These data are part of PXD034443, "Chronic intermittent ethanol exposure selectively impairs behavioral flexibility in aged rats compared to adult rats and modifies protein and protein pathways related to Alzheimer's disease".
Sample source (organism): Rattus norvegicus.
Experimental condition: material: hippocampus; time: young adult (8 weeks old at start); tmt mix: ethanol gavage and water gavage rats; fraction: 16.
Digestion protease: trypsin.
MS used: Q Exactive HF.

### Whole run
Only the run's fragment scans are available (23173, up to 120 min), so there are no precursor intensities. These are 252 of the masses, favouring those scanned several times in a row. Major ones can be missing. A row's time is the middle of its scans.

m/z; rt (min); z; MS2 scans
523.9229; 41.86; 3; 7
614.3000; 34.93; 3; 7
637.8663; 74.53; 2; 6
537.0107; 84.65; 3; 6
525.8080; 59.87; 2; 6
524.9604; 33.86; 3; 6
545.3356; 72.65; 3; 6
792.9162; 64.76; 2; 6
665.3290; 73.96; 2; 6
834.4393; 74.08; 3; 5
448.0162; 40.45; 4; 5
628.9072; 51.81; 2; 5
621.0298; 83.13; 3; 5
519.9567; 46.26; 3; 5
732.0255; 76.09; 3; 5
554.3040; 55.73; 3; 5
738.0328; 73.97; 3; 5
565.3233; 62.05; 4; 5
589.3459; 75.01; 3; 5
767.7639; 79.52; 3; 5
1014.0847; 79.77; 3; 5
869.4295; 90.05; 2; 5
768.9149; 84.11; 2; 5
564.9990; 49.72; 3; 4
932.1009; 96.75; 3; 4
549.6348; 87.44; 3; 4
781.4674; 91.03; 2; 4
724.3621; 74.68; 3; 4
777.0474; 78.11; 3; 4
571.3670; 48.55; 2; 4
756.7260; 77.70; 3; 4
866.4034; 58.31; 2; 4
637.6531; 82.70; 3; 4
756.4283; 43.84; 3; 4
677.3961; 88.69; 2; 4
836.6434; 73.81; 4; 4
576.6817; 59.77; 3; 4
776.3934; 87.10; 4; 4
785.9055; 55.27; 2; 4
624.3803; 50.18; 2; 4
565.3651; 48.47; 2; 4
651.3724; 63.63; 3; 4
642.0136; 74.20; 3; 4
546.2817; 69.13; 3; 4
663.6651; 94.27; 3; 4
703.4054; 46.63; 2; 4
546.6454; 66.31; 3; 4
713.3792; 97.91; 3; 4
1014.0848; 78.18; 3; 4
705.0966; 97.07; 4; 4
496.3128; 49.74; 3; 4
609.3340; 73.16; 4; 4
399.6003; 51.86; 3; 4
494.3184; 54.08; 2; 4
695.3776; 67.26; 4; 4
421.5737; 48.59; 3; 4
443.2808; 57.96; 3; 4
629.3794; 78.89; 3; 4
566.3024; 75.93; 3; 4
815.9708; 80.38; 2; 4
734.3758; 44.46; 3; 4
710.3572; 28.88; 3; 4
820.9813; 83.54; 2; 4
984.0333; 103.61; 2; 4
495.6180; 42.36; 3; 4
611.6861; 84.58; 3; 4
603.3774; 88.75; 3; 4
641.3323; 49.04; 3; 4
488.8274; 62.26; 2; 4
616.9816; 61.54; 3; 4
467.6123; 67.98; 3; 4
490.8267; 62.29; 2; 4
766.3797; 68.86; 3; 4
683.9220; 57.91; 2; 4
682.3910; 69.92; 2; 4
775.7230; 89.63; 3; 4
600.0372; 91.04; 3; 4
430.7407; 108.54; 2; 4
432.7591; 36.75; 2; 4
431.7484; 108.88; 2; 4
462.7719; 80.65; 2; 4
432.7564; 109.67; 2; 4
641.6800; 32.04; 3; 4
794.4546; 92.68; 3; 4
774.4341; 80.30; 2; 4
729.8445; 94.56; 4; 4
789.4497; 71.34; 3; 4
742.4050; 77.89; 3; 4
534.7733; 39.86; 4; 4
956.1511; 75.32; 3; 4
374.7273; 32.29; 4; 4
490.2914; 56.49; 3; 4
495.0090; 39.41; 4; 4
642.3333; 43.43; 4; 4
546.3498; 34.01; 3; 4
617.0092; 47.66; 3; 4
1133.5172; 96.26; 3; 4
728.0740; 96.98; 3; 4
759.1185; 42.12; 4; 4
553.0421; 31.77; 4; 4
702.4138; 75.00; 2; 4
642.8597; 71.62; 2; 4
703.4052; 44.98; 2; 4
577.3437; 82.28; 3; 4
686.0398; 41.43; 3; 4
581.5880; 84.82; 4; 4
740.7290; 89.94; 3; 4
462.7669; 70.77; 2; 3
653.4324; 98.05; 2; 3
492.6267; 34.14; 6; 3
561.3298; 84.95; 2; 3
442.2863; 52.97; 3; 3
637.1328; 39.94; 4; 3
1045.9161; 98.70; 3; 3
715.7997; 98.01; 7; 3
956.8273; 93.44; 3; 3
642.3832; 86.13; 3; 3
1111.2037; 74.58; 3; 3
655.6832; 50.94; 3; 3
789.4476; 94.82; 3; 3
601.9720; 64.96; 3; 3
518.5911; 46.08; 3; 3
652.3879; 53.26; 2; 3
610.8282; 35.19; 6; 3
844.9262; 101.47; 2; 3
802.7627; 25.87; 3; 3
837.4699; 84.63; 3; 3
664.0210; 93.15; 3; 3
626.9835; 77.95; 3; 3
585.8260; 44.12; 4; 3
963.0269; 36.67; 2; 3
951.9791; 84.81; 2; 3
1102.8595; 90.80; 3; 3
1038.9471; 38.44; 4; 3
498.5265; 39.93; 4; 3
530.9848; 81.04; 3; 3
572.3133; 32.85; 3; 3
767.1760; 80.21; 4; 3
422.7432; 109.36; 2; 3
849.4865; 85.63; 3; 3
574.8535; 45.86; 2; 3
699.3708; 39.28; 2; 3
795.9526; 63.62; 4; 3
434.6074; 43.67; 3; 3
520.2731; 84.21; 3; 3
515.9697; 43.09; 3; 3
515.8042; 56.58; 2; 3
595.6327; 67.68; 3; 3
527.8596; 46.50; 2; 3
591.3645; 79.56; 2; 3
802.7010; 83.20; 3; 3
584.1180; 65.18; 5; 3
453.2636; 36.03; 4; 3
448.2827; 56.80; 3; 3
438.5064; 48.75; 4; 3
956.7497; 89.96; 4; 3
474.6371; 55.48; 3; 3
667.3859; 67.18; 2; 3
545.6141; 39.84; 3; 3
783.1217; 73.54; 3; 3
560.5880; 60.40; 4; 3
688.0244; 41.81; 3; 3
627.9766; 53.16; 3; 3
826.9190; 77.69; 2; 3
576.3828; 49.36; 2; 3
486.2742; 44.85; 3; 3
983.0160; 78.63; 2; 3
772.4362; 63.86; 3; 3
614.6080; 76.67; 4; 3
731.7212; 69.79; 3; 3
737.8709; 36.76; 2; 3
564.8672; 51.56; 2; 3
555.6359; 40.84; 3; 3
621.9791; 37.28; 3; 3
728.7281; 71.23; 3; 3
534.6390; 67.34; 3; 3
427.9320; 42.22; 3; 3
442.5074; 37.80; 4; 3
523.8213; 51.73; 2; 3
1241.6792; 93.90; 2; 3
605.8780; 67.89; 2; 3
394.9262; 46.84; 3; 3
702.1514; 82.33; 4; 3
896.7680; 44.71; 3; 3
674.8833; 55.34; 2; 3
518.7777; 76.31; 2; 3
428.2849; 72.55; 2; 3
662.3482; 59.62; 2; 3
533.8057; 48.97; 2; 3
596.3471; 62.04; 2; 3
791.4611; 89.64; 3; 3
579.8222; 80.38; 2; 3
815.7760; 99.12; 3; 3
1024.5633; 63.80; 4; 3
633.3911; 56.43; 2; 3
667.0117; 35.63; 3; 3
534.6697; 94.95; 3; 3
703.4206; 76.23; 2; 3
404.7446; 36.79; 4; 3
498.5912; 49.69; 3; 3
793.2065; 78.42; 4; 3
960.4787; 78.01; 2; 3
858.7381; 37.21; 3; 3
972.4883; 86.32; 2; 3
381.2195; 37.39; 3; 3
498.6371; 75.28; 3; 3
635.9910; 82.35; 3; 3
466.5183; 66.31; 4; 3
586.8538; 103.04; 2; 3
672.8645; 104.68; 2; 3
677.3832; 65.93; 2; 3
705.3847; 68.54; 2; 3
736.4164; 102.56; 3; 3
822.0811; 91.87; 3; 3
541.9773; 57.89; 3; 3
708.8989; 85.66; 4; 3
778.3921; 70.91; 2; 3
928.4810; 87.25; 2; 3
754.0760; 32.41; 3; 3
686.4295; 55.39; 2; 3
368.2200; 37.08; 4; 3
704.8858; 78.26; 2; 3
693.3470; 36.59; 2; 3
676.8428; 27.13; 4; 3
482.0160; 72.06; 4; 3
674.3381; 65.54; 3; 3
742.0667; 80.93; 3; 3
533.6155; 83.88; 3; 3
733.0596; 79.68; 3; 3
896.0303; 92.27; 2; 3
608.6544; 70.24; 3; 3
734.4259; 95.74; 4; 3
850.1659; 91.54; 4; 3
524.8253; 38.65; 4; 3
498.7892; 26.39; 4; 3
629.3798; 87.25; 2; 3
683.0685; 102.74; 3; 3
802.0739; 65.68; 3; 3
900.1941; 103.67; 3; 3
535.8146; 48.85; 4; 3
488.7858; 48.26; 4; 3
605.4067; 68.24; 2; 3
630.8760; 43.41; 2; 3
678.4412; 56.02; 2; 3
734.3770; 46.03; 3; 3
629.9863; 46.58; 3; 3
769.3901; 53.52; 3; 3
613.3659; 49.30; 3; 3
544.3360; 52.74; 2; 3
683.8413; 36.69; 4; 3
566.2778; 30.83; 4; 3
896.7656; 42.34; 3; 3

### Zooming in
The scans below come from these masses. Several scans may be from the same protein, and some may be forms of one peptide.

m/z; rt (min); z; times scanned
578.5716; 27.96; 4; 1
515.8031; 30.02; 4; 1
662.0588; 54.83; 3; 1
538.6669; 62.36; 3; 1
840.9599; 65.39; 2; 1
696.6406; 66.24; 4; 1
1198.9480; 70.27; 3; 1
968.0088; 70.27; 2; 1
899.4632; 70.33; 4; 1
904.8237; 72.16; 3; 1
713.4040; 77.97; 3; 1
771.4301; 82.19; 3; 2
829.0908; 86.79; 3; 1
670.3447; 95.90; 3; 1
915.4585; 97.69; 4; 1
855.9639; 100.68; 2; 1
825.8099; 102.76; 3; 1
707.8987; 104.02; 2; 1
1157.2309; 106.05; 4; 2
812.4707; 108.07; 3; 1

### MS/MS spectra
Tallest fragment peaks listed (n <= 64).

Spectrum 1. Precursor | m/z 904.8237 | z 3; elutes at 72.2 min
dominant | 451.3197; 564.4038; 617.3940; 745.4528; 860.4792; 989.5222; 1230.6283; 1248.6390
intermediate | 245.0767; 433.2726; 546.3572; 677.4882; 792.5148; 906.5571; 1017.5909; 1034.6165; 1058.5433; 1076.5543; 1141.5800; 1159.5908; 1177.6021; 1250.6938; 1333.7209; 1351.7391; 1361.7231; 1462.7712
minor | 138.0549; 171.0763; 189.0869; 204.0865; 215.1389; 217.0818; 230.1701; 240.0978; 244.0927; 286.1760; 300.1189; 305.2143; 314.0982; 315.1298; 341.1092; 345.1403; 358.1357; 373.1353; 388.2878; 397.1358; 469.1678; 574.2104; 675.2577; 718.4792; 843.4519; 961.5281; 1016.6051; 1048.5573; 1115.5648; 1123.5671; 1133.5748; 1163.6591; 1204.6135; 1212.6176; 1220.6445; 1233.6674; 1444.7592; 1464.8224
Fragment ions: 564.4038 y2 | 451.3197 y1 | 989.5222 b6 | 617.3940 b3 | 745.4528 b4 | 860.4792 b5 | 1230.6283 b9-H2O | 1248.6390 b9 | 1159.5908 b8-H2O | 546.3572 b2 | 906.5571 y5 | 1361.7231 b10 | 677.4882 y3 | 1076.5543 b7 | 792.5148 y4 | 1177.6021 b8 | 433.2726 b1 | 1351.7391 y9 | 1058.5433 b7-H2O | 1462.7712 b11 | 1250.6938 y8 | 1034.6165 y6 | 245.0767 internal DE | 1333.7209 y9-H2O | 1017.5909 y6-NH3 | 1163.6591 y7 | 244.0927 internal QD | 961.5281 a6 | 358.1357 internal QND | 171.0763 internal ST-H2O | 373.1353 internal QDE | 305.2143 cleaved tag | 1444.7592 b11-H2O | 217.0818 internal ES | 1016.6051 y6-H2O | 843.4519 b5-NH3 | 1220.6445 a9 | 1233.6674 y8-NH3 | 215.1389 internal IT | 1464.8224 y10 | 345.1403 internal SEQ | 1048.5573 a7 | 189.0869 internal ST | 315.1298 internal AQD | 286.1760 internal TAI
Putative peptide: [TMTpro]-QLAQDESTAITSEQNDILK[TMTpro]
Reliability: 99%
Source protein: Proline-rich coiled-coil 2C (Prrc2c, A0ABK0LXS5)

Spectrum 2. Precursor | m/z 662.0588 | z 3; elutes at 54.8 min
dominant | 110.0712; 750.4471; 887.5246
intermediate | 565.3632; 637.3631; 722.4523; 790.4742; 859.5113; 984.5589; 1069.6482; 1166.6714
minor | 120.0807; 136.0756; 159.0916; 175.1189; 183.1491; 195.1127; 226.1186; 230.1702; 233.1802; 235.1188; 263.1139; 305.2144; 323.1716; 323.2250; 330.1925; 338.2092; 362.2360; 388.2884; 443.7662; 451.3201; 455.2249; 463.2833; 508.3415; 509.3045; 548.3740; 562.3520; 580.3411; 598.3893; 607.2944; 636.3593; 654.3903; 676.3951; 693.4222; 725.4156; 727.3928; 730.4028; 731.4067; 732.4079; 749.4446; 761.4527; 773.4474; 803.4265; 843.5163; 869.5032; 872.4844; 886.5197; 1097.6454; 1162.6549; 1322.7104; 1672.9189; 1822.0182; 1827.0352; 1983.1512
Fragment ions: 887.5246 y6 | 750.4471 b5 | 110.0712 imm. H | 790.4742 y5 | 637.3631 b4 | 722.4523 a5 | 565.3632 y3 | 1069.6482 a8 | 984.5589 b7 | 693.4222 y4 | 451.3201 y1 | 1097.6454 b8 | 305.2144 cleaved tag | 676.3951 y4-NH3 | 580.3411 b3 | 120.0807 imm. F | 235.1188 internal HP | 226.1186 internal PQ | 508.3415 y2 | 509.3045 b2 | 773.4474 y5-NH3 | 730.4028 b12-NH3++ | 869.5032 b6-H2O | 362.2360 b1 | 323.1716 internal PPQ | 195.1127 internal PP
Putative peptide: [TMTpro]-GFAGLHPIPPQGGK[TMTpro]
Reliability: 98%
Source protein: Family with sequence similarity 120 member C (Fam120c, A0A8I6A052)

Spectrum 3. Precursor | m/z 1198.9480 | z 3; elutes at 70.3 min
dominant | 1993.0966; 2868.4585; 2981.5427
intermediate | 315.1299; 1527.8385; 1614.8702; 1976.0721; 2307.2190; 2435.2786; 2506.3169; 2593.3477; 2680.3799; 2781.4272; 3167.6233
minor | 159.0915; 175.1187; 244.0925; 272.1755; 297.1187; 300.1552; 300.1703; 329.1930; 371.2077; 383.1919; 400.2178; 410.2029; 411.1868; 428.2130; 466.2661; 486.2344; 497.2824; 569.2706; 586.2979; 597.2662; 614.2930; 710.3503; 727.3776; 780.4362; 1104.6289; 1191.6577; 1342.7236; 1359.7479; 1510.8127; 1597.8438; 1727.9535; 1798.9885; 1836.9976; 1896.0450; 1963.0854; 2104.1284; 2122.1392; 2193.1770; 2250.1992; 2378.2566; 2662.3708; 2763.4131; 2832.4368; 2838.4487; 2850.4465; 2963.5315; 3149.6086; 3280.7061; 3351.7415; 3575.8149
Fragment ions: 1993.0966 y21 | 2868.4585 y32 | 2981.5427 y33 | 2435.2786 y27 | 3167.6233 y34 | 2680.3799 y30 | 2307.2190 y25 | 2593.3477 y29 | 2781.4272 y31 | 2506.3169 y28 | 315.1299 b3 | 1527.8385 y16 | 1976.0721 y21-NH3 | 1614.8702 y17 | 597.2662 b5-NH3 | 2378.2566 y26 | 159.0915 imm. W | 428.2130 b4 | 1359.7479 y14 | 2250.1992 y24 | 2850.4465 y32-H2O | 244.0925 b2 | 2122.1392 y22 | 614.2930 b5 | 1896.0450 y20 | 780.4362 y8 | 3280.7061 y35 | 1510.8127 y16-NH3 | 1727.9535 y18 | 2963.5315 y33-H2O | 727.3776 b6 | 2193.1770 y23 | 411.1868 b4-NH3 | 586.2979 a5 | 1342.7236 y14-NH3 | 486.2344 internal DALW | 410.2029 b4-H2O | 297.1187 b3-H2O | 300.1703 internal LW | 1104.6289 y11 | 300.1552 internal DAL | 3149.6086 y34-H2O | 272.1755 internal LW-CO | 1597.8438 y17-NH3 | 329.1930 y3 | 466.2661 internal PPALS | 2104.1284 y22-H2O | 2763.4131 y31-H2O | 710.3503 b6-NH3 | 497.2824 y5 | 400.2178 a4 | 2662.3708 y30-H2O | 175.1187 y1 | 371.2077 internal ALW | 1798.9885 y19 | 3351.7415 y36 | 1191.6577 y12
Putative peptide: QDALWISTSSAGAGGAEPPALSPAPASPARPVSPAPGR
Reliability: 99%
Source protein: Arf-GAP with GTPase, ANK repeat and PH domain-containing protein 2 (Agap2, Q8CGU4)

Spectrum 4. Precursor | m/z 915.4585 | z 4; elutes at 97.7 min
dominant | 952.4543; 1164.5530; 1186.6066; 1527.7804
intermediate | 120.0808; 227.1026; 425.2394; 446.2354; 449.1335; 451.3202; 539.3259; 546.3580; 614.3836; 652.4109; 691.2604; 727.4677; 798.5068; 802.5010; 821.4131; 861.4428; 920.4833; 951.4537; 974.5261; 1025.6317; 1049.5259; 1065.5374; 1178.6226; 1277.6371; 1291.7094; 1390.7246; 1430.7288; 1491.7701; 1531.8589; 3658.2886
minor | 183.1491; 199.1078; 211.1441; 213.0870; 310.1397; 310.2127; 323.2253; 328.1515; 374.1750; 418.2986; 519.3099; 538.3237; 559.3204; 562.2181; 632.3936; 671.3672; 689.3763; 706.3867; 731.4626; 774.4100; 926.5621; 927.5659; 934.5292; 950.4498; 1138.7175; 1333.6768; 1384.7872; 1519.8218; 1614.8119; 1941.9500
Fragment ions: 1527.7804 y14 | 1164.5530 b7 | 1186.6066 y11 | 821.4131 b4 | 920.4833 b5 | 446.2354 y4 | 1277.6371 b8 | 1430.7288 y13 | 974.5261 y9 | 546.3580 b2 | 861.4428 y8 | 1491.7701 b10 | 120.0808 imm. F | 1049.5259 b6 | 1390.7246 b9 | 227.1026 internal PE | 774.4100 y7 | 211.1441 internal LP | 418.2986 b1 | 328.1515 internal TPE | 199.1078 internal TP | 213.0870 internal PD | 310.1397 internal TPE-H2O | 706.3867 b3 | 1614.8119 y15 | 1333.6768 y12 | 559.3204 y5 | 183.1491 internal LP-CO | 1941.9500 y18
Putative peptide: [TMTpro]-LQC[Carbamidomethyl]DVEDIITPEPETSPPFPDLSSQLPSSR
Reliability: 99%
Source protein: Syntaxin binding protein 5L (Stxbp5l, D3ZU84)

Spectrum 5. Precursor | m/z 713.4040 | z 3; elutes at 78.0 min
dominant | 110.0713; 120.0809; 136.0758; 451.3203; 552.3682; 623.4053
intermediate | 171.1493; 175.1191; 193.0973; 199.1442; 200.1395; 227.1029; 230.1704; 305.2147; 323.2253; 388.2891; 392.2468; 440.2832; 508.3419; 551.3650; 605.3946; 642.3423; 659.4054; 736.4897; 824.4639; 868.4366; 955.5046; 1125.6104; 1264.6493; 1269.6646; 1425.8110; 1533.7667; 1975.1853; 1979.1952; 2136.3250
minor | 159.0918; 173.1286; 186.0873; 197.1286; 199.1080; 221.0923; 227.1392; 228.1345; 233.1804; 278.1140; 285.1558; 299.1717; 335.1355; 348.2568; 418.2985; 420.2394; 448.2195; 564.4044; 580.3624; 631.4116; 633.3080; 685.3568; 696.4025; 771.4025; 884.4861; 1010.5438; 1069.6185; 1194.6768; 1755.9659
Fragment ions: 451.3203 y1 | 552.3682 y2 | 136.0758 imm. Y | 623.4053 y3 | 605.3946 y3-H2O | 305.2147 cleaved tag | 824.4639 b8 | 955.5046 b9 | 171.1493 a2 | 193.0973 internal GY-CO | 736.4897 y4 | 199.1442 b2 | 1125.6104 b11 | 200.1395 internal NL-CO | 299.1717 internal GQL | 186.0873 internal GQ | 335.1355 internal GYN | 696.4025 b7 | 278.1140 internal YN | 221.0923 internal GY | 228.1345 internal NL | 448.2195 internal IGYN | 285.1558 internal VGQ
Putative peptide: VVGQLAQQMIGYNLATK[TMTpro]
Reliability: 99%
Source protein: Succinate--CoA ligase [GDP-forming] subunit beta, mitochondrial (Suclg2, A0A8I6AHY6)

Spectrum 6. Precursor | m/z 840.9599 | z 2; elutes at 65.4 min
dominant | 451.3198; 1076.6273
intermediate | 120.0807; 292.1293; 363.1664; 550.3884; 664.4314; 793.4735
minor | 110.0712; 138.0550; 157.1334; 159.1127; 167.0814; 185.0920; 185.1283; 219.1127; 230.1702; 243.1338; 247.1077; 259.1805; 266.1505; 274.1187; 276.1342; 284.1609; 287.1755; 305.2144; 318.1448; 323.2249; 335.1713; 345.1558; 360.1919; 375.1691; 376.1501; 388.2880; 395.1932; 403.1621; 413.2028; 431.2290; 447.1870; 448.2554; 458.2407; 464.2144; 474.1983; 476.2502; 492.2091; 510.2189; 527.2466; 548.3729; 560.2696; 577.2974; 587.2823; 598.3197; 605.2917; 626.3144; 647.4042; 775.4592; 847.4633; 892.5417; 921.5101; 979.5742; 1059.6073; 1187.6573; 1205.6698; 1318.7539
Fragment ions: 1076.6273 y7 | 451.3198 y1 | 292.1293 b3 | 120.0807 imm. F | 793.4735 y4 | 664.4314 y3 | 363.1664 b4 | 550.3884 y2 | 979.5742 y6 | 892.5417 y5 | 1205.6698 y8 | 1059.6073 y7-NH3 | 448.2554 a5 | 476.2502 b5 | 1187.6573 y8-H2O | 345.1558 b4-H2O | 413.2028 internal EPSV | 626.3144 internal PSVENV | 775.4592 y4-H2O | 527.2466 internal PSVEN | 276.1342 internal GFA | 185.1283 internal AL | 305.2144 cleaved tag | 266.1505 internal PSV-H2O | 335.1713 a4 | 185.0920 internal PS | 577.2974 a6 | 605.2917 b6 | 587.2823 b6-H2O | 157.1334 internal AL-CO | 243.1338 internal LE | 284.1609 internal PSV | 458.2407 b5-H2O | 274.1187 b3-H2O | 167.0814 internal PS-H2O | 219.1127 internal FA | 1318.7539 y9 | 647.4042 y3-NH3
Putative peptide: SGFALEPSVENVK[TMTpro]
Reliability: 99%
Source protein: Protein phosphatase 1B (Ppm1b, P35815)

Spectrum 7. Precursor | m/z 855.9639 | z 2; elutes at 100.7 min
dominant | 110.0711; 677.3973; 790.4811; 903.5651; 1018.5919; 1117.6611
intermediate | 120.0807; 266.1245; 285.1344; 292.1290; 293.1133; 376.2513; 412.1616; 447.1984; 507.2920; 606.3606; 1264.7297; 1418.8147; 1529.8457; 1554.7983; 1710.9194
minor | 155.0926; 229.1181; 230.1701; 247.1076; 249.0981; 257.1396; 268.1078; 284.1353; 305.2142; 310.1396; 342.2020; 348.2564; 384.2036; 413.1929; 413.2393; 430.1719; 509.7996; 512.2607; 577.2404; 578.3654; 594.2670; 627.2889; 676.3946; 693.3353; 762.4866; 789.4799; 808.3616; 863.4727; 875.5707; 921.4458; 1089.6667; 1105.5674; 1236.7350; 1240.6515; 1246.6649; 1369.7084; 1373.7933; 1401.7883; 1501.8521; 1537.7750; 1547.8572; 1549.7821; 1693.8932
Fragment ions: 1018.5919 b7 | 110.0711 imm. H | 790.4811 b5 | 677.3973 b4 | 1117.6611 b8 | 903.5651 b6 | 606.3606 b3 | 447.1984 y3 | 1264.7297 b9 | 266.1245 internal HQ | 507.2920 b2 | 376.2513 b1 | 285.1344 internal FH | 292.1290 y2-H2O | 1710.9194 precursor | 293.1133 y2-NH3 | 120.0807 imm. F | 1529.8457 b11 | 1401.7883 b10 | 413.1929 internal FHQ | 310.1396 y2 | 342.2020 internal LID | 594.2670 y4 | 257.1396 internal FH-CO | 1236.7350 a9 | 1089.6667 a8 | 693.3353 y5 | 808.3616 y6 | 762.4866 a5 | 578.3654 a3 | 384.2036 internal VFH | 348.2564 a1 | 413.2393 internal ALID | 305.2142 cleaved tag | 229.1181 internal ID | 1373.7933 a10 | 577.2404 y4-NH3 | 512.2607 internal VFHQ | 921.4458 y7 | 1105.5674 y9 | 430.1719 y3-NH3 | 1501.8521 a11 | 875.5707 a6
Putative peptide: [TMTpro]-AMVALIDVFHQY
Reliability: 99%
Source protein: Protein S100-B (S100b, P04631)

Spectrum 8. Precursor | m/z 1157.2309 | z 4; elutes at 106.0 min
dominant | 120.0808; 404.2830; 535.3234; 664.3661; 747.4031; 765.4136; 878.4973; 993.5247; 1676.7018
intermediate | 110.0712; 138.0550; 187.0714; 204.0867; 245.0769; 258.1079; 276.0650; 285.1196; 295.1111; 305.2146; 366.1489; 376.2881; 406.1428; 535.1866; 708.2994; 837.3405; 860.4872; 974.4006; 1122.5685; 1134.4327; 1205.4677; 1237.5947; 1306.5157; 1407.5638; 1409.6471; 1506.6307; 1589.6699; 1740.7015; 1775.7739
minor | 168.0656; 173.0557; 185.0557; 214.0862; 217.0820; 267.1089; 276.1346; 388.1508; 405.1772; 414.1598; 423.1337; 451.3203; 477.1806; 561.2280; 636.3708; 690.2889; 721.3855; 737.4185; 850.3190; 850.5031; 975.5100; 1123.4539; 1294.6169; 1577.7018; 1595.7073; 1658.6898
Fragment ions: 765.4136 b4 | 664.3661 b3 | 993.5247 b6 | 404.2830 b1 | 878.4973 b5 | 120.0808 imm. F | 747.4031 b4-H2O | 535.3234 b2 | 1676.7018 y14-CH4SO | 1407.5638 y11 | 285.1196 y2 | 1237.5947 b8 | 1122.5685 b7 | 110.0712 imm. H | 276.0650 internal C[Carbamidomethyl]D | 860.4872 b5-H2O | 1306.5157 y10 | 974.4006 y7 | 1205.4677 y9 | 1740.7015 y14 | 1134.4327 y8 | 366.1489 internal FM[Oxidation]A | 1506.6307 y12 | 1409.6471 b10 | 245.0769 internal DE | 708.2994 y5 | 376.2881 a1 | 258.1079 internal QE | 1775.7739 y15-CH4SO | 837.3405 y6 | 1589.6699 y13-CH4SO | 187.0714 internal GE | 305.2146 cleaved tag | 295.1111 internal FM[Oxidation] | 690.2889 y5-H2O | 405.1772 internal FQE | 267.1089 y2-H2O | 423.1337 internal C[Carbamidomethyl]DF | 737.4185 a4 | 975.5100 b6-H2O | 850.5031 a5 | 636.3708 a3 | 276.1346 internal FQ | 1595.7073 b12 | 414.1598 y3 | 173.0557 internal DG | 1294.6169 b9 | 1577.7018 b12-H2O | 217.0820 internal DE-CO | 561.2280 y4
Putative peptide: [TMTpro]-VMETLDEDGDGEC[Carbamidomethyl]DFQEFM[Oxidation]AFVSM[Oxidation]VTTAC[Carbamidomethyl]HEFFEHE
Reliability: 99%
Source protein: Protein S100-B (S100b, P04631)

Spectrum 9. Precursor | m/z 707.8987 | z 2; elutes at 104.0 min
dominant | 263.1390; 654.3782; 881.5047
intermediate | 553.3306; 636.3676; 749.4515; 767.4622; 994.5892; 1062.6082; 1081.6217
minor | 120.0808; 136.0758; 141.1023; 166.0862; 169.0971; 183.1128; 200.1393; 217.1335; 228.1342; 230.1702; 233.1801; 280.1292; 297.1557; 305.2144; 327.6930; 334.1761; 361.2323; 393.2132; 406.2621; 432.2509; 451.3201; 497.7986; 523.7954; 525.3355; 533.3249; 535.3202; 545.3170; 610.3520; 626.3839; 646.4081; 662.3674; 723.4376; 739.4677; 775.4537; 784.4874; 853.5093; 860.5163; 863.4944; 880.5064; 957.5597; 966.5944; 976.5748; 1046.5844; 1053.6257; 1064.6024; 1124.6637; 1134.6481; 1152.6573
Fragment ions: 263.1390 y2 | 881.5047 b5 | 654.3782 b3 | 767.4622 b4 | 636.3676 b3-H2O | 994.5892 b6 | 1081.6217 b7 | 553.3306 b2 | 749.4515 b4-H2O | 406.2621 b1 | 1134.6481 b8-H2O | 853.5093 a5 | 739.4677 a4 | 228.1342 internal LN | 334.1761 y3 | 966.5944 a6 | 120.0808 imm. F | 626.3839 a3 | 141.1023 internal AP-CO | 1152.6573 b8 | 1064.6024 b7-NH3 | 1053.6257 a7 | 169.0971 internal AP | 166.0862 y1 | 305.2144 cleaved tag | 525.3355 a2 | 200.1393 internal LN-CO | 535.3202 b2-H2O | 863.4944 b5-H2O | 976.5748 b6-H2O | 1124.6637 a8
Putative peptide: [TMTpro]-TFTLNLSAPF
Reliability: 99%
Source protein: Adenosine kinase (Adk, Q64640)

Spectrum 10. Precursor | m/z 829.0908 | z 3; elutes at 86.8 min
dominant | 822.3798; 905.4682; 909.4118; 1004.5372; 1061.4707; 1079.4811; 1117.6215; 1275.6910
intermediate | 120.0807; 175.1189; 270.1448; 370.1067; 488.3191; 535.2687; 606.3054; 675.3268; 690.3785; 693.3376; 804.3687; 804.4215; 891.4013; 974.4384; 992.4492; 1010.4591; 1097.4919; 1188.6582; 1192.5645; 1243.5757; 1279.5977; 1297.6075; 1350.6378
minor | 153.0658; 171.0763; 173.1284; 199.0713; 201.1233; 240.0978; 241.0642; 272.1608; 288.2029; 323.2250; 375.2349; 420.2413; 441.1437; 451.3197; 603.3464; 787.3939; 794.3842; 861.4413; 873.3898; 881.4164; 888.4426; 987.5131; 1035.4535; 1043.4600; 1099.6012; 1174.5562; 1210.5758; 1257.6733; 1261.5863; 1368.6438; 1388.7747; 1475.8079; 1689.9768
Fragment ions: 905.4682 y8 | 1079.4811 b8-H2O | 1004.5372 y9 | 822.3798 b5 | 1117.6215 y10 | 1275.6910 y12 | 909.4118 b6 | 992.4492 b7-H2O | 693.3376 b4 | 804.4215 y7 | 891.4013 b6-H2O | 606.3054 b3 | 804.3687 b5-H2O | 1188.6582 y11 | 488.3191 y4 | 675.3268 b4-H2O | 1097.4919 b8 | 1010.4591 b7 | 1279.5977 b10-H2O | 1192.5645 b9-H2O | 175.1189 y1 | 690.3785 y6 | 1350.6378 b11-H2O | 535.2687 b2 | 1297.6075 b10 | 375.2349 y3 | 888.4426 y8-NH3 | 201.1233 internal SL | 1257.6733 y12-H2O | 987.5131 y9-NH3 | 1388.7747 y13 | 603.3464 y5 | 1099.6012 y10-H2O | 173.1284 internal SL-CO | 1368.6438 b11 | 881.4164 a6 | 787.3939 y7-NH3 | 1475.8079 y14 | 794.3842 a5 | 272.1608 internal LSA | 288.2029 y2 | 1210.5758 b9 | 420.2413 b1
Putative peptide: [TMTpro]-DDASESTSLSALVTNSDLSLR
Reliability: 99%
Source protein: FGFR1 oncogene partner 2 homolog (Fgfr1op2, Q6TA25)

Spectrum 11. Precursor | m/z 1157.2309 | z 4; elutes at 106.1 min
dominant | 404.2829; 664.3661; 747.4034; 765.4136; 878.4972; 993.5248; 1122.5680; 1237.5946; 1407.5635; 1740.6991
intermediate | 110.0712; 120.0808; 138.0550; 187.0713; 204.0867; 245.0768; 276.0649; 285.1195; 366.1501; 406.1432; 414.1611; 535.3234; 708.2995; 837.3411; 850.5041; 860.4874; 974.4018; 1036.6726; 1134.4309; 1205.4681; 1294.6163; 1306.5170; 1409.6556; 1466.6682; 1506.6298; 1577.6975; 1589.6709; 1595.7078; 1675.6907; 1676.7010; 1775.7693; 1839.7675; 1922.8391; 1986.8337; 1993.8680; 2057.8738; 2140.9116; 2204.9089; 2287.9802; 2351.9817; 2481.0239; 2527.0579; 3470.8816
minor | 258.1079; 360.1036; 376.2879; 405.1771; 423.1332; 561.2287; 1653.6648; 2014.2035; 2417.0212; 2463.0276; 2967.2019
Same precursor as scan 8 and at about the same time. The peaks in common include scan 8's y6, y7, y8, y9, y10, y11, y12 and y14.
Fragment ions: 765.4136 b4 | 993.5248 b6 | 878.4972 b5 | 664.3661 b3 | 1407.5635 y11 | 1740.6991 y14 | 1122.5680 b7 | 404.2829 b1 | 1237.5946 b8 | 747.4034 b4-H2O | 1306.5170 y10 | 535.3234 b2 | 1676.7010 y14-CH4SO | 120.0808 imm. F | 860.4874 b5-H2O | 1134.4309 y8 | 1205.4681 y9 | 285.1195 y2 | 1506.6298 y12 | 1839.7675 y15 | 974.4018 y7 | 1986.8337 y16 | 2351.9817 y19 | 1595.7078 b12 | 276.0649 internal C[Carbamidomethyl]D | 1775.7693 y15-CH4SO | 110.0712 imm. H | 245.0768 internal DE | 708.2995 y5 | 2057.8738 y17 | 1589.6709 y13-CH4SO | 2287.9802 y19-CH4SO | 2140.9116 y18-CH4SO | 366.1501 internal FM[Oxidation]A | 1294.6163 b9 | 1922.8391 y16-CH4SO | 2481.0239 y20 | 1466.6682 b11 | 414.1611 y3 | 850.5041 a5 | 187.0713 internal GE | 1993.8680 y17-CH4SO | 2204.9089 y18 | 837.3411 y6 | 1577.6975 b12-H2O | 360.1036 internal DED | 561.2287 y4 | 2417.0212 y20-CH4SO | 2463.0276 y20-H2O | 1653.6648 y13 | 258.1079 internal QE | 423.1332 internal C[Carbamidomethyl]DF | 376.2879 a1 | 405.1771 internal FQE | 2967.2019 y24-CH4SO
Putative peptide: [TMTpro]-VMETLDEDGDGEC[Carbamidomethyl]DFQEFM[Oxidation]AFVSM[Oxidation]VTTAC[Carbamidomethyl]HEFFEHE
Reliability: 99%
Source protein: Protein S100-B (S100b, P04631)

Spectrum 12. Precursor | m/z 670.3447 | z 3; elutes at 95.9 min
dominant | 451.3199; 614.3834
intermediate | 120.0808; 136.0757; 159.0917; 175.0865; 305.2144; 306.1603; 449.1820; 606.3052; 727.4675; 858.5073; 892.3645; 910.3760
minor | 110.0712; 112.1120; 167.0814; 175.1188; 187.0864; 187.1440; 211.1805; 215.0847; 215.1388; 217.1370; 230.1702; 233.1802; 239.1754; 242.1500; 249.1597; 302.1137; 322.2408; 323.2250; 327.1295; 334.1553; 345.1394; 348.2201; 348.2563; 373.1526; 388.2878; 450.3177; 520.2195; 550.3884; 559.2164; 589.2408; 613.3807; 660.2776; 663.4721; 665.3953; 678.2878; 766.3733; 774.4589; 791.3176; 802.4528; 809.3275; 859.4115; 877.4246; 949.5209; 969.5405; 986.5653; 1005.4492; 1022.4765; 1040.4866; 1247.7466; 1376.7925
Fragment ions: 614.3834 y2 | 451.3199 y1 | 120.0808 imm. F | 727.4675 y3 | 136.0757 imm. Y | 892.3645 b8-H2O | 858.5073 y4 | 159.0917 imm. W | 306.1603 a2 | 449.1820 b3 | 910.3760 b8 | 305.2144 cleaved tag | 187.1440 internal TL-CO | 678.2878 b6 | 334.1553 b2 | 242.1500 internal LQ | 1005.4492 b9-H2O | 215.1388 internal TL | 809.3275 b7 | 520.2195 b4 | 373.1526 internal WDA | 660.2776 b6-H2O | 986.5653 y5 | 302.1137 internal WD | 589.2408 b5-H2O | 969.5405 y5-NH3 | 345.1394 internal DASA | 791.3176 b7-H2O
Putative peptide: FWDASAMTLQMLYK[TMTpro]
Reliability: 99%
Source protein: Syntaxin binding protein 5L (Stxbp5l, D3ZU84)

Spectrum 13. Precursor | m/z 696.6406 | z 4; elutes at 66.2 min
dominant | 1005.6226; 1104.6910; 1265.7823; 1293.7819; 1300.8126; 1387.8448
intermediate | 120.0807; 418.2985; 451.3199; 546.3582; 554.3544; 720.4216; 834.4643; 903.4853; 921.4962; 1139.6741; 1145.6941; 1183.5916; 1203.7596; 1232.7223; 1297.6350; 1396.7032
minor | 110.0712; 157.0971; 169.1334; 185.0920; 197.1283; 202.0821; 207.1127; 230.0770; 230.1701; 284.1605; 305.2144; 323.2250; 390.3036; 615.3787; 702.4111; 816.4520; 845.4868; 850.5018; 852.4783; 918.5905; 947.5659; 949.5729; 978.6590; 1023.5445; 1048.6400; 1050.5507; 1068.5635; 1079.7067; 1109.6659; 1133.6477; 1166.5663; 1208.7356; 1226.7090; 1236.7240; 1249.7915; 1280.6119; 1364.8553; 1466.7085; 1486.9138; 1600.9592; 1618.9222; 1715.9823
Fragment ions: 1300.8126 b9 | 1387.8448 b10 | 903.4853 y7 | 1183.5916 y10-NH3 | 1486.9138 b11
Putative peptide: [TMTpro]-ISLLDLGRQSVPEPAVC[Carbamidomethyl]EIQVR
Reliability: 55%
Other candidates: [TMTpro]-LQHEIEM[Oxidation]YRQSVIAQWK[TMTpro] (prob. 5%)
Different peptides fit this precursor.
Source protein: Spermatogenesis associated 13 (Spata13, A0A8I6ACW7), if the peptide is right

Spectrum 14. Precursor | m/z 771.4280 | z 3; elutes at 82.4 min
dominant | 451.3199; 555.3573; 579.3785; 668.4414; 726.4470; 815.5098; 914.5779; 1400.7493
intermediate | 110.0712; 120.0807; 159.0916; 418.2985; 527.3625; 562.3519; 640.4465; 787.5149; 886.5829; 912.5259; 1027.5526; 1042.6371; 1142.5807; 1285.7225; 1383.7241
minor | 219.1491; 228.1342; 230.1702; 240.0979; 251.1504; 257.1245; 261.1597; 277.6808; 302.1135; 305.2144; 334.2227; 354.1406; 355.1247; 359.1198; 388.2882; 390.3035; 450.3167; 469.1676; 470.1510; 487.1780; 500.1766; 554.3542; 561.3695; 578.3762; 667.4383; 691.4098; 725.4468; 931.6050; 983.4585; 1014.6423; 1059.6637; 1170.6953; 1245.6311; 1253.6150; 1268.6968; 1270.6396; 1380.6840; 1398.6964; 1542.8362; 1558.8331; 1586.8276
Fragment ions: 555.3573 b2 | 668.4414 b3 | 815.5098 b4 | 914.5779 b5 | 726.4470 y3 | 1400.7493 b9 | 451.3199 y1 | 579.3785 y2 | 418.2985 b1 | 1042.6371 b6 | 787.5149 a4 | 562.3519 y2-NH3 | 159.0916 imm. W | 120.0807 imm. F | 886.5829 a5 | 640.4465 a3 | 1285.7225 b8 | 912.5259 y4 | 1142.5807 y6 | 110.0712 imm. H | 527.3625 a2 | 1383.7241 b9-NH3 | 1027.5526 y5 | 1170.6953 b7 | 305.2144 cleaved tag | 390.3035 a1 | 1558.8331 a10 | 359.1198 internal QDD | 1270.6396 y7 | 561.3695 y2-H2O | 487.1780 internal QQDD | 1253.6150 y7-NH3 | 228.1342 internal VQ | 1014.6423 a6 | 1380.6840 y8-H2O | 1586.8276 b10 | 1268.6968 b8-NH3 | 261.1597 internal LF | 257.1245 internal QQ | 1398.6964 y8 | 251.1504 internal HL | 302.1135 internal DW
Putative peptide: [TMTpro]-IHLFVQQDDWFQK[TMTpro]
Reliability: 99%
Source protein: Elongator complex protein 2 (Elp2, Q496Z0)

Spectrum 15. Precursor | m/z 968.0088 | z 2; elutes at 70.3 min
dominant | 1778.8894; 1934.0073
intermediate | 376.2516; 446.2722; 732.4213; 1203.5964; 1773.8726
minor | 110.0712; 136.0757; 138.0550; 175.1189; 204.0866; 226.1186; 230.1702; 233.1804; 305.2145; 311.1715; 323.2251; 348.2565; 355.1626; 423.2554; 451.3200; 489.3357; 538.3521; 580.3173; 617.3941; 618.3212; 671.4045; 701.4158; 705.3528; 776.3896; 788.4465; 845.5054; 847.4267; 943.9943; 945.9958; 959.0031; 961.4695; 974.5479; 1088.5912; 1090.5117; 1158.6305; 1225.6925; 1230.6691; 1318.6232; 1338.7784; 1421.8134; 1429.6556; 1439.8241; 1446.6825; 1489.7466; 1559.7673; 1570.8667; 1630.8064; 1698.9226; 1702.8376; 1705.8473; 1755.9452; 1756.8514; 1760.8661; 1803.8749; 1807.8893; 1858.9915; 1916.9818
Fragment ions: 1203.5964 y12 | 446.2722 y4 | 732.4213 b4 | 376.2516 b1 | 1559.7673 y15 | 1318.6232 y13 | 961.4695 y10 | 1446.6825 y14 | 175.1189 y1 | 489.3357 b2 | 974.5479 b6 | 1090.5117 y11 | 959.0031 precursor-H2O++ | 305.2145 cleaved tag | 617.3941 b3 | 1489.7466 b12 | 1088.5912 b7 | 845.5054 b5 | 847.4267 y9 | 348.2565 a1 | 776.3896 y8 | 1230.6691 b9 | 705.3528 y7 | 1429.6556 y14-NH3 | 618.3212 y6
Putative peptide: [TMTpro]-ALQDLENAASGDATVR
Reliability: 99%
Source protein: Regulation of nuclear pre-mRNA domain-containing protein (Rprd1b, B5DEK0)

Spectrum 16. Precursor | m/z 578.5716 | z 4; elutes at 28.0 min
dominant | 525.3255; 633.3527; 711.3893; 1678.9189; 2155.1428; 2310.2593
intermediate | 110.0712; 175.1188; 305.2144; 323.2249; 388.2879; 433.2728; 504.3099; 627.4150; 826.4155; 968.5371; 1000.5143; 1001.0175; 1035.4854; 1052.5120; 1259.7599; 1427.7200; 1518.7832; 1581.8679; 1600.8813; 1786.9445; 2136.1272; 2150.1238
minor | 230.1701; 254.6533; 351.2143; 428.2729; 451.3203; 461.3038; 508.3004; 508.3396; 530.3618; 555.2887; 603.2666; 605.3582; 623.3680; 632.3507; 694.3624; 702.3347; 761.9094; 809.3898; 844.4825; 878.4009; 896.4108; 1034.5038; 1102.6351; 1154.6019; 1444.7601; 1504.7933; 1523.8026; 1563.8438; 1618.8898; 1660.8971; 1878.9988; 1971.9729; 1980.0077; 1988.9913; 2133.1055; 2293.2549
Fragment ions: 525.3255 y4 | 711.3893 y6 | 633.3527 b3 | 1678.9189 y12 | 1052.5120 y9 | 504.3099 b2 | 175.1188 y1 | 1259.7599 b6 | 627.4150 internal PPK[TMTpro] | 433.2728 b1 | 1581.8679 y11 | 968.5371 internal PPK[TMTpro]PED | 305.2144 cleaved tag | 1600.8813 b9 | 826.4155 y7 | 1786.9445 b11 | 1035.4854 y9-NH3 | 605.3582 a3 | 1660.8971 y12-H2O | 508.3004 y4-NH3 | 1563.8438 y11-H2O | 1878.9988 y14 | 694.3624 y6-NH3 | 809.3898 y7-NH3 | 428.2729 y3 | 254.6533 y4-NH3++ | 1034.5038 y9-H2O | 530.3618 internal PK[TMTpro] | 351.2143 internal PPR
Putative peptide: [TMTpro]-QAEPPK[TMTpro]PEDGEPPRR
Reliability: 99%
Source protein: Proline-rich coiled-coil 2C (Prrc2c, A0ABK0LXS5)

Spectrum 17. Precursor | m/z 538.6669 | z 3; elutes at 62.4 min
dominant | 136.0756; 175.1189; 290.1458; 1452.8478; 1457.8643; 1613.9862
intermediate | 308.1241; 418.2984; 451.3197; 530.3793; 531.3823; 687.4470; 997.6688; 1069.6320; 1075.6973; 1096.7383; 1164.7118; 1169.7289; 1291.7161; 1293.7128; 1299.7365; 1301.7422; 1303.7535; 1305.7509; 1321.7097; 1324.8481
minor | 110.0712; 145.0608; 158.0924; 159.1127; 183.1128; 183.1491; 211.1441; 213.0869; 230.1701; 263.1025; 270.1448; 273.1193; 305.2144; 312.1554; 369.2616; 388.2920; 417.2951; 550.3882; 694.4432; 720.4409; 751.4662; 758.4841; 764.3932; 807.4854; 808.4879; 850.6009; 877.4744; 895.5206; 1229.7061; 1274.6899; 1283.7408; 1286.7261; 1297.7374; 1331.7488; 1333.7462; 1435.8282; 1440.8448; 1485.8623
Fragment ions: 290.1458 y2 | 175.1189 y1 | 1613.9862 precursor | 1324.8481 b6 | 997.6688 b3 | 1096.7383 b4 | 877.4744 y7 | 417.2951 b2-NH3++ | 850.6009 b2 | 305.2144 cleaved tag | 764.3932 y6 | 273.1193 y2-NH3 | 158.0924 y1-NH3 | 720.4409 b7++ | 369.2616 b1++
Putative peptide: [TMTpro]-K[TMTpro]LFVLDDR
Reliability: 99%
Source protein: Alpha-tubulin N-acetyltransferase 1 (Atat1, Q6MG11)

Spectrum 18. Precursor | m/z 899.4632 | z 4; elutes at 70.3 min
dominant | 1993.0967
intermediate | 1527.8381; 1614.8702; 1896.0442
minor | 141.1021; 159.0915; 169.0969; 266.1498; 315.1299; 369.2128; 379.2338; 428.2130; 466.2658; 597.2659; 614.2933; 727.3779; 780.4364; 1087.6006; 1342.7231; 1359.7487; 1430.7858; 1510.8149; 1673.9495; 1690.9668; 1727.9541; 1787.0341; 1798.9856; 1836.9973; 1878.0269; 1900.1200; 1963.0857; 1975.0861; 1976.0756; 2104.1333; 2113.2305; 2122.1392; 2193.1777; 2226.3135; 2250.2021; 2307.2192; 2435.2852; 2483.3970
Same neutral mass as scan 3, at another charge and at about the same time. Shared peaks include that scan's y19, y20, y21, y22, y23, y24, y25 and y27.
Fragment ions: 1993.0967 y21 | 1896.0442 y20 | 1527.8381 y16 | 1614.8702 y17 | 1798.9856 y19 | 1727.9541 y18 | 1976.0756 y21-NH3 | 1359.7487 y14 | 2122.1392 y22 | 2307.2192 y25 | 315.1299 b3 | 727.3779 b6 | 614.2933 b5 | 466.2658 internal PPALS | 597.2659 b5-NH3 | 169.0969 internal PA | 780.4364 y8 | 2250.2021 y24 | 266.1498 internal PPA | 2435.2852 y27 | 428.2130 b4 | 379.2338 internal PPAL | 1878.0269 y20-H2O | 1342.7231 y14-NH3 | 1510.8149 y16-NH3 | 159.0915 imm. W | 1430.7858 y15 | 2104.1333 y22-H2O | 2193.1777 y23 | 141.1021 internal PA-CO | 1975.0861 y21-H2O | 369.2128 internal PALS | 1087.6006 y11-NH3
Putative peptide: QDALWISTSSAGAGGAEPPALSPAPASPARPVSPAPGR
Reliability: 90%
Source protein: Arf-GAP with GTPase, ANK repeat and PH domain-containing protein 2 (Agap2, Q8CGU4)

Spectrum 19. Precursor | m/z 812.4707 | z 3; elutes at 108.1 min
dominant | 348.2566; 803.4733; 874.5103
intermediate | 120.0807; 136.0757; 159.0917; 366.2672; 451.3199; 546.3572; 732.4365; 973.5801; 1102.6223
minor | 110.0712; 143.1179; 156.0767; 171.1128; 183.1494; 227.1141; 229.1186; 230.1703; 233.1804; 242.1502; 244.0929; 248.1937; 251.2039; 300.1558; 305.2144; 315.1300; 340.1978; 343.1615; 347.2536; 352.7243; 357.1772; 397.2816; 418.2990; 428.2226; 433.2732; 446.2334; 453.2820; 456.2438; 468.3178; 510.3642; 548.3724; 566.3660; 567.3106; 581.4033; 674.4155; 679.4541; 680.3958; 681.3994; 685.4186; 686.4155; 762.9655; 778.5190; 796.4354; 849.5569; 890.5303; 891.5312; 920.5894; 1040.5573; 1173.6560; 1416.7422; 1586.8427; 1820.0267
Fragment ions: 874.5103 b5 | 803.4733 b4 | 732.4365 b3 | 546.3572 b2 | 973.5801 b6 | 1102.6223 b7 | 159.0917 imm. W | 156.0767 y1 | 433.2732 b1 | 227.1141 y2 | 920.5894 y9 | 1586.8427 b12 | 453.2820 y4 | 315.1300 internal AQD | 1173.6560 b8 | 340.1978 y3 | 679.4541 y6 | 305.2144 cleaved tag | 1416.7422 b10 | 244.0929 internal QD | 143.1179 internal AV-CO | 849.5569 y8 | 110.0712 imm. H | 229.1186 internal VE | 357.1772 internal DVAA | 242.1502 internal AAV | 171.1128 internal AV | 778.5190 y7 | 566.3660 y5 | 397.2816 internal AVLL | 300.1558 internal AVE | 343.1615 internal QDV
Putative peptide: [TMTpro]-QLWAAVEAQDVAAVLLLLAH
Reliability: 99%
Source protein: Arf-GAP with GTPase, ANK repeat and PH domain-containing protein 2 (Agap2, Q8CGU4)

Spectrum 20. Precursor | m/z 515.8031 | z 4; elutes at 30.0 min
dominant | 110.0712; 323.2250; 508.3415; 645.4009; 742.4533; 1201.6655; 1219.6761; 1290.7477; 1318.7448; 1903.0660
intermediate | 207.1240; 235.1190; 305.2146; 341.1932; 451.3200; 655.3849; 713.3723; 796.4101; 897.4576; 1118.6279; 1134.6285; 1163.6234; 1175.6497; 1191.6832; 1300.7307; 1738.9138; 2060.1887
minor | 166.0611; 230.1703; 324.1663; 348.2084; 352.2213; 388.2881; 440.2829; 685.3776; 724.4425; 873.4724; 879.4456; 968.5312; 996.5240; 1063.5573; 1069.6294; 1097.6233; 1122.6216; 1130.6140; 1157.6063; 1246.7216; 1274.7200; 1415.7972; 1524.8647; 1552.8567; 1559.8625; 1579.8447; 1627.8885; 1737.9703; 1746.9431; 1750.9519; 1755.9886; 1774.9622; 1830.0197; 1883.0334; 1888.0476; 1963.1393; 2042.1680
Fragment ions: 1219.6761 b8 | 508.3415 y2 | 1318.7448 b9 | 1290.7477 a9 | 645.4009 b3 | 1201.6655 b8-H2O | 110.0712 imm. H | 742.4533 b4 | 2060.1887 precursor | 1191.6832 a8 | 235.1190 internal PH | 451.3200 y1 | 305.2146 cleaved tag | 1118.6279 b7 | 207.1240 internal PH-CO | 341.1932 internal SRP | 1300.7307 b9-H2O | 1524.8647 a11 | 1552.8567 b11 | 724.4425 b4-H2O | 1415.7972 b10
Putative peptide: [TMTpro]-PSRPFQTTVPHGK[TMTpro]
Reliability: 99%
Source protein: Syntaxin binding protein 5L (Stxbp5l, D3ZU84)

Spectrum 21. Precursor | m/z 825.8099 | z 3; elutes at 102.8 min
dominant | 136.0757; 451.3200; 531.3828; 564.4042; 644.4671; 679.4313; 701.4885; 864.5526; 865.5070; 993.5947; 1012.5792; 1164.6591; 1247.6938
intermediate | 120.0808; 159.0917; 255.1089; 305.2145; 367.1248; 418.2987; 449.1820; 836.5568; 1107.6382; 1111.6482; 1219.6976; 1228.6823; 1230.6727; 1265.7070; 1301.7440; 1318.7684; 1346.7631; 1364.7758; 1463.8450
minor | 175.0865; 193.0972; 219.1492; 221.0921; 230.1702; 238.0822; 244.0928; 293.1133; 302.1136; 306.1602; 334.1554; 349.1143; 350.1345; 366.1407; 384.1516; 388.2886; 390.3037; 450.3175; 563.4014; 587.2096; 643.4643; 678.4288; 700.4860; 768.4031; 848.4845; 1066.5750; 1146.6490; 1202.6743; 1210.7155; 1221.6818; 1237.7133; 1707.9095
Fragment ions: 701.4885 b4 | 451.3200 y1 | 644.4671 b3 | 993.5947 b6 | 1247.6938 b9-H2O | 679.4313 y3 | 864.5526 b5 | 1164.6591 b8 | 865.5070 y4 | 564.4042 y2 | 1012.5792 y5 | 531.3828 b2 | 136.0757 imm. Y | 1111.6482 y6 | 1265.7070 b9 | 1346.7631 b10-H2O | 120.0808 imm. F | 418.2987 b1 | 159.0917 imm. W | 1107.6382 b7 | 1364.7758 b10 | 836.5568 a5 | 449.1820 internal FWD | 1463.8450 b11 | 305.2145 cleaved tag | 1210.7155 y7 | 306.1602 internal FW-CO | 1237.7133 a9 | 848.4845 y4-NH3 | 193.0972 internal GY-CO | 334.1554 internal FW | 302.1136 internal WD | 350.1345 internal GYE | 244.0928 internal EN | 1146.6490 b8-H2O | 390.3037 a1 | 221.0921 internal GY | 293.1133 internal YE
Putative peptide: [TMTpro]-LLIGYENGTVVFWDLK[TMTpro]
Reliability: 99%
Source protein: Syntaxin binding protein 5L (Stxbp5l, D3ZU84)

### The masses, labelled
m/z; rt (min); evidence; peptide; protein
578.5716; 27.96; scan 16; [TMTpro]-QAEPPK[TMTpro]PEDGEPPRR; Prrc2c
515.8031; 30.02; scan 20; [TMTpro]-PSRPFQTTVPHGK[TMTpro]; Stxbp5l
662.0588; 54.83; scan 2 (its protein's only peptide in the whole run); [TMTpro]-GFAGLHPIPPQGGK[TMTpro]; Fam120c (rests on one peptide)
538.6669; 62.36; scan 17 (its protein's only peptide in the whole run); [TMTpro]-K[TMTpro]LFVLDDR; Atat1 (rests on one peptide)
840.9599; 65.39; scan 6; SGFALEPSVENVK[TMTpro]; Ppm1b
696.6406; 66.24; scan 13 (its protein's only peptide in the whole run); [TMTpro]-ISLLDLGRQSVPEPAVC[Carbamidomethyl]EIQVR (uncertain); Spata13, if the peptide is right (rests on one peptide)
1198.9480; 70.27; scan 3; QDALWISTSSAGAGGAEPPALSPAPASPARPVSPAPGR; Agap2
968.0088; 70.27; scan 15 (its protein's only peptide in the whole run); [TMTpro]-ALQDLENAASGDATVR; Rprd1b (rests on one peptide)
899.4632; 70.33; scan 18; QDALWISTSSAGAGGAEPPALSPAPASPARPVSPAPGR; Agap2
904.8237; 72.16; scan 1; [TMTpro]-QLAQDESTAITSEQNDILK[TMTpro]; Prrc2c
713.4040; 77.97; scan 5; VVGQLAQQMIGYNLATK[TMTpro]; Suclg2
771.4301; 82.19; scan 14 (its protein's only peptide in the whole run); [TMTpro]-IHLFVQQDDWFQK[TMTpro]; Elp2 (rests on one peptide)
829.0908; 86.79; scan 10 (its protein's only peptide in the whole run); [TMTpro]-DDASESTSLSALVTNSDLSLR; Fgfr1op2 (rests on one peptide)
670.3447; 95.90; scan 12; FWDASAMTLQMLYK[TMTpro]; Stxbp5l
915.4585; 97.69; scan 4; [TMTpro]-LQC[Carbamidomethyl]DVEDIITPEPETSPPFPDLSSQLPSSR; Stxbp5l
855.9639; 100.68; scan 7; [TMTpro]-AMVALIDVFHQY; S100b
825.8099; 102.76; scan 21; [TMTpro]-LLIGYENGTVVFWDLK[TMTpro]; Stxbp5l
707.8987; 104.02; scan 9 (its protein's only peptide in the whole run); [TMTpro]-TFTLNLSAPF; Adk (rests on one peptide)
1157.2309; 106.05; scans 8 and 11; [TMTpro]-VMETLDEDGDGEC[Carbamidomethyl]DFQEFM[Oxidation]AFVSM[Oxidation]VTTAC[Carbamidomethyl]HEFFEHE; S100b
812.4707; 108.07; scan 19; [TMTpro]-QLWAAVEAQDVAAVLLLLAH; Agap2

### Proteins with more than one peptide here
- Scans 1 and 16: 2 peptides of Proline-rich coiled-coil 2C (Prrc2c, A0ABK0LXS5). These scans cover residues 196-214 and 1366-1380 of its 2864 residues.
- Scans 3, 18 and 19: 2 peptides of Arf-GAP with GTPase, ANK repeat and PH domain-containing protein 2 (Agap2, Q8CGU4). These scans cover residues 73-110 and 1051-1070 of its 1186 residues.
- Scans 4, 12, 20 and 21: 4 peptides of Syntaxin binding protein 5L (Stxbp5l, D3ZU84). These scans cover residues 223-238, 281-293, 474-487 and 558-587 of its 1185 residues.
- Scans 7, 8 and 11: 2 peptides of Protein S100-B (S100b, P04631). These scans cover residues 7-18 and 57-92 of its 92 residues.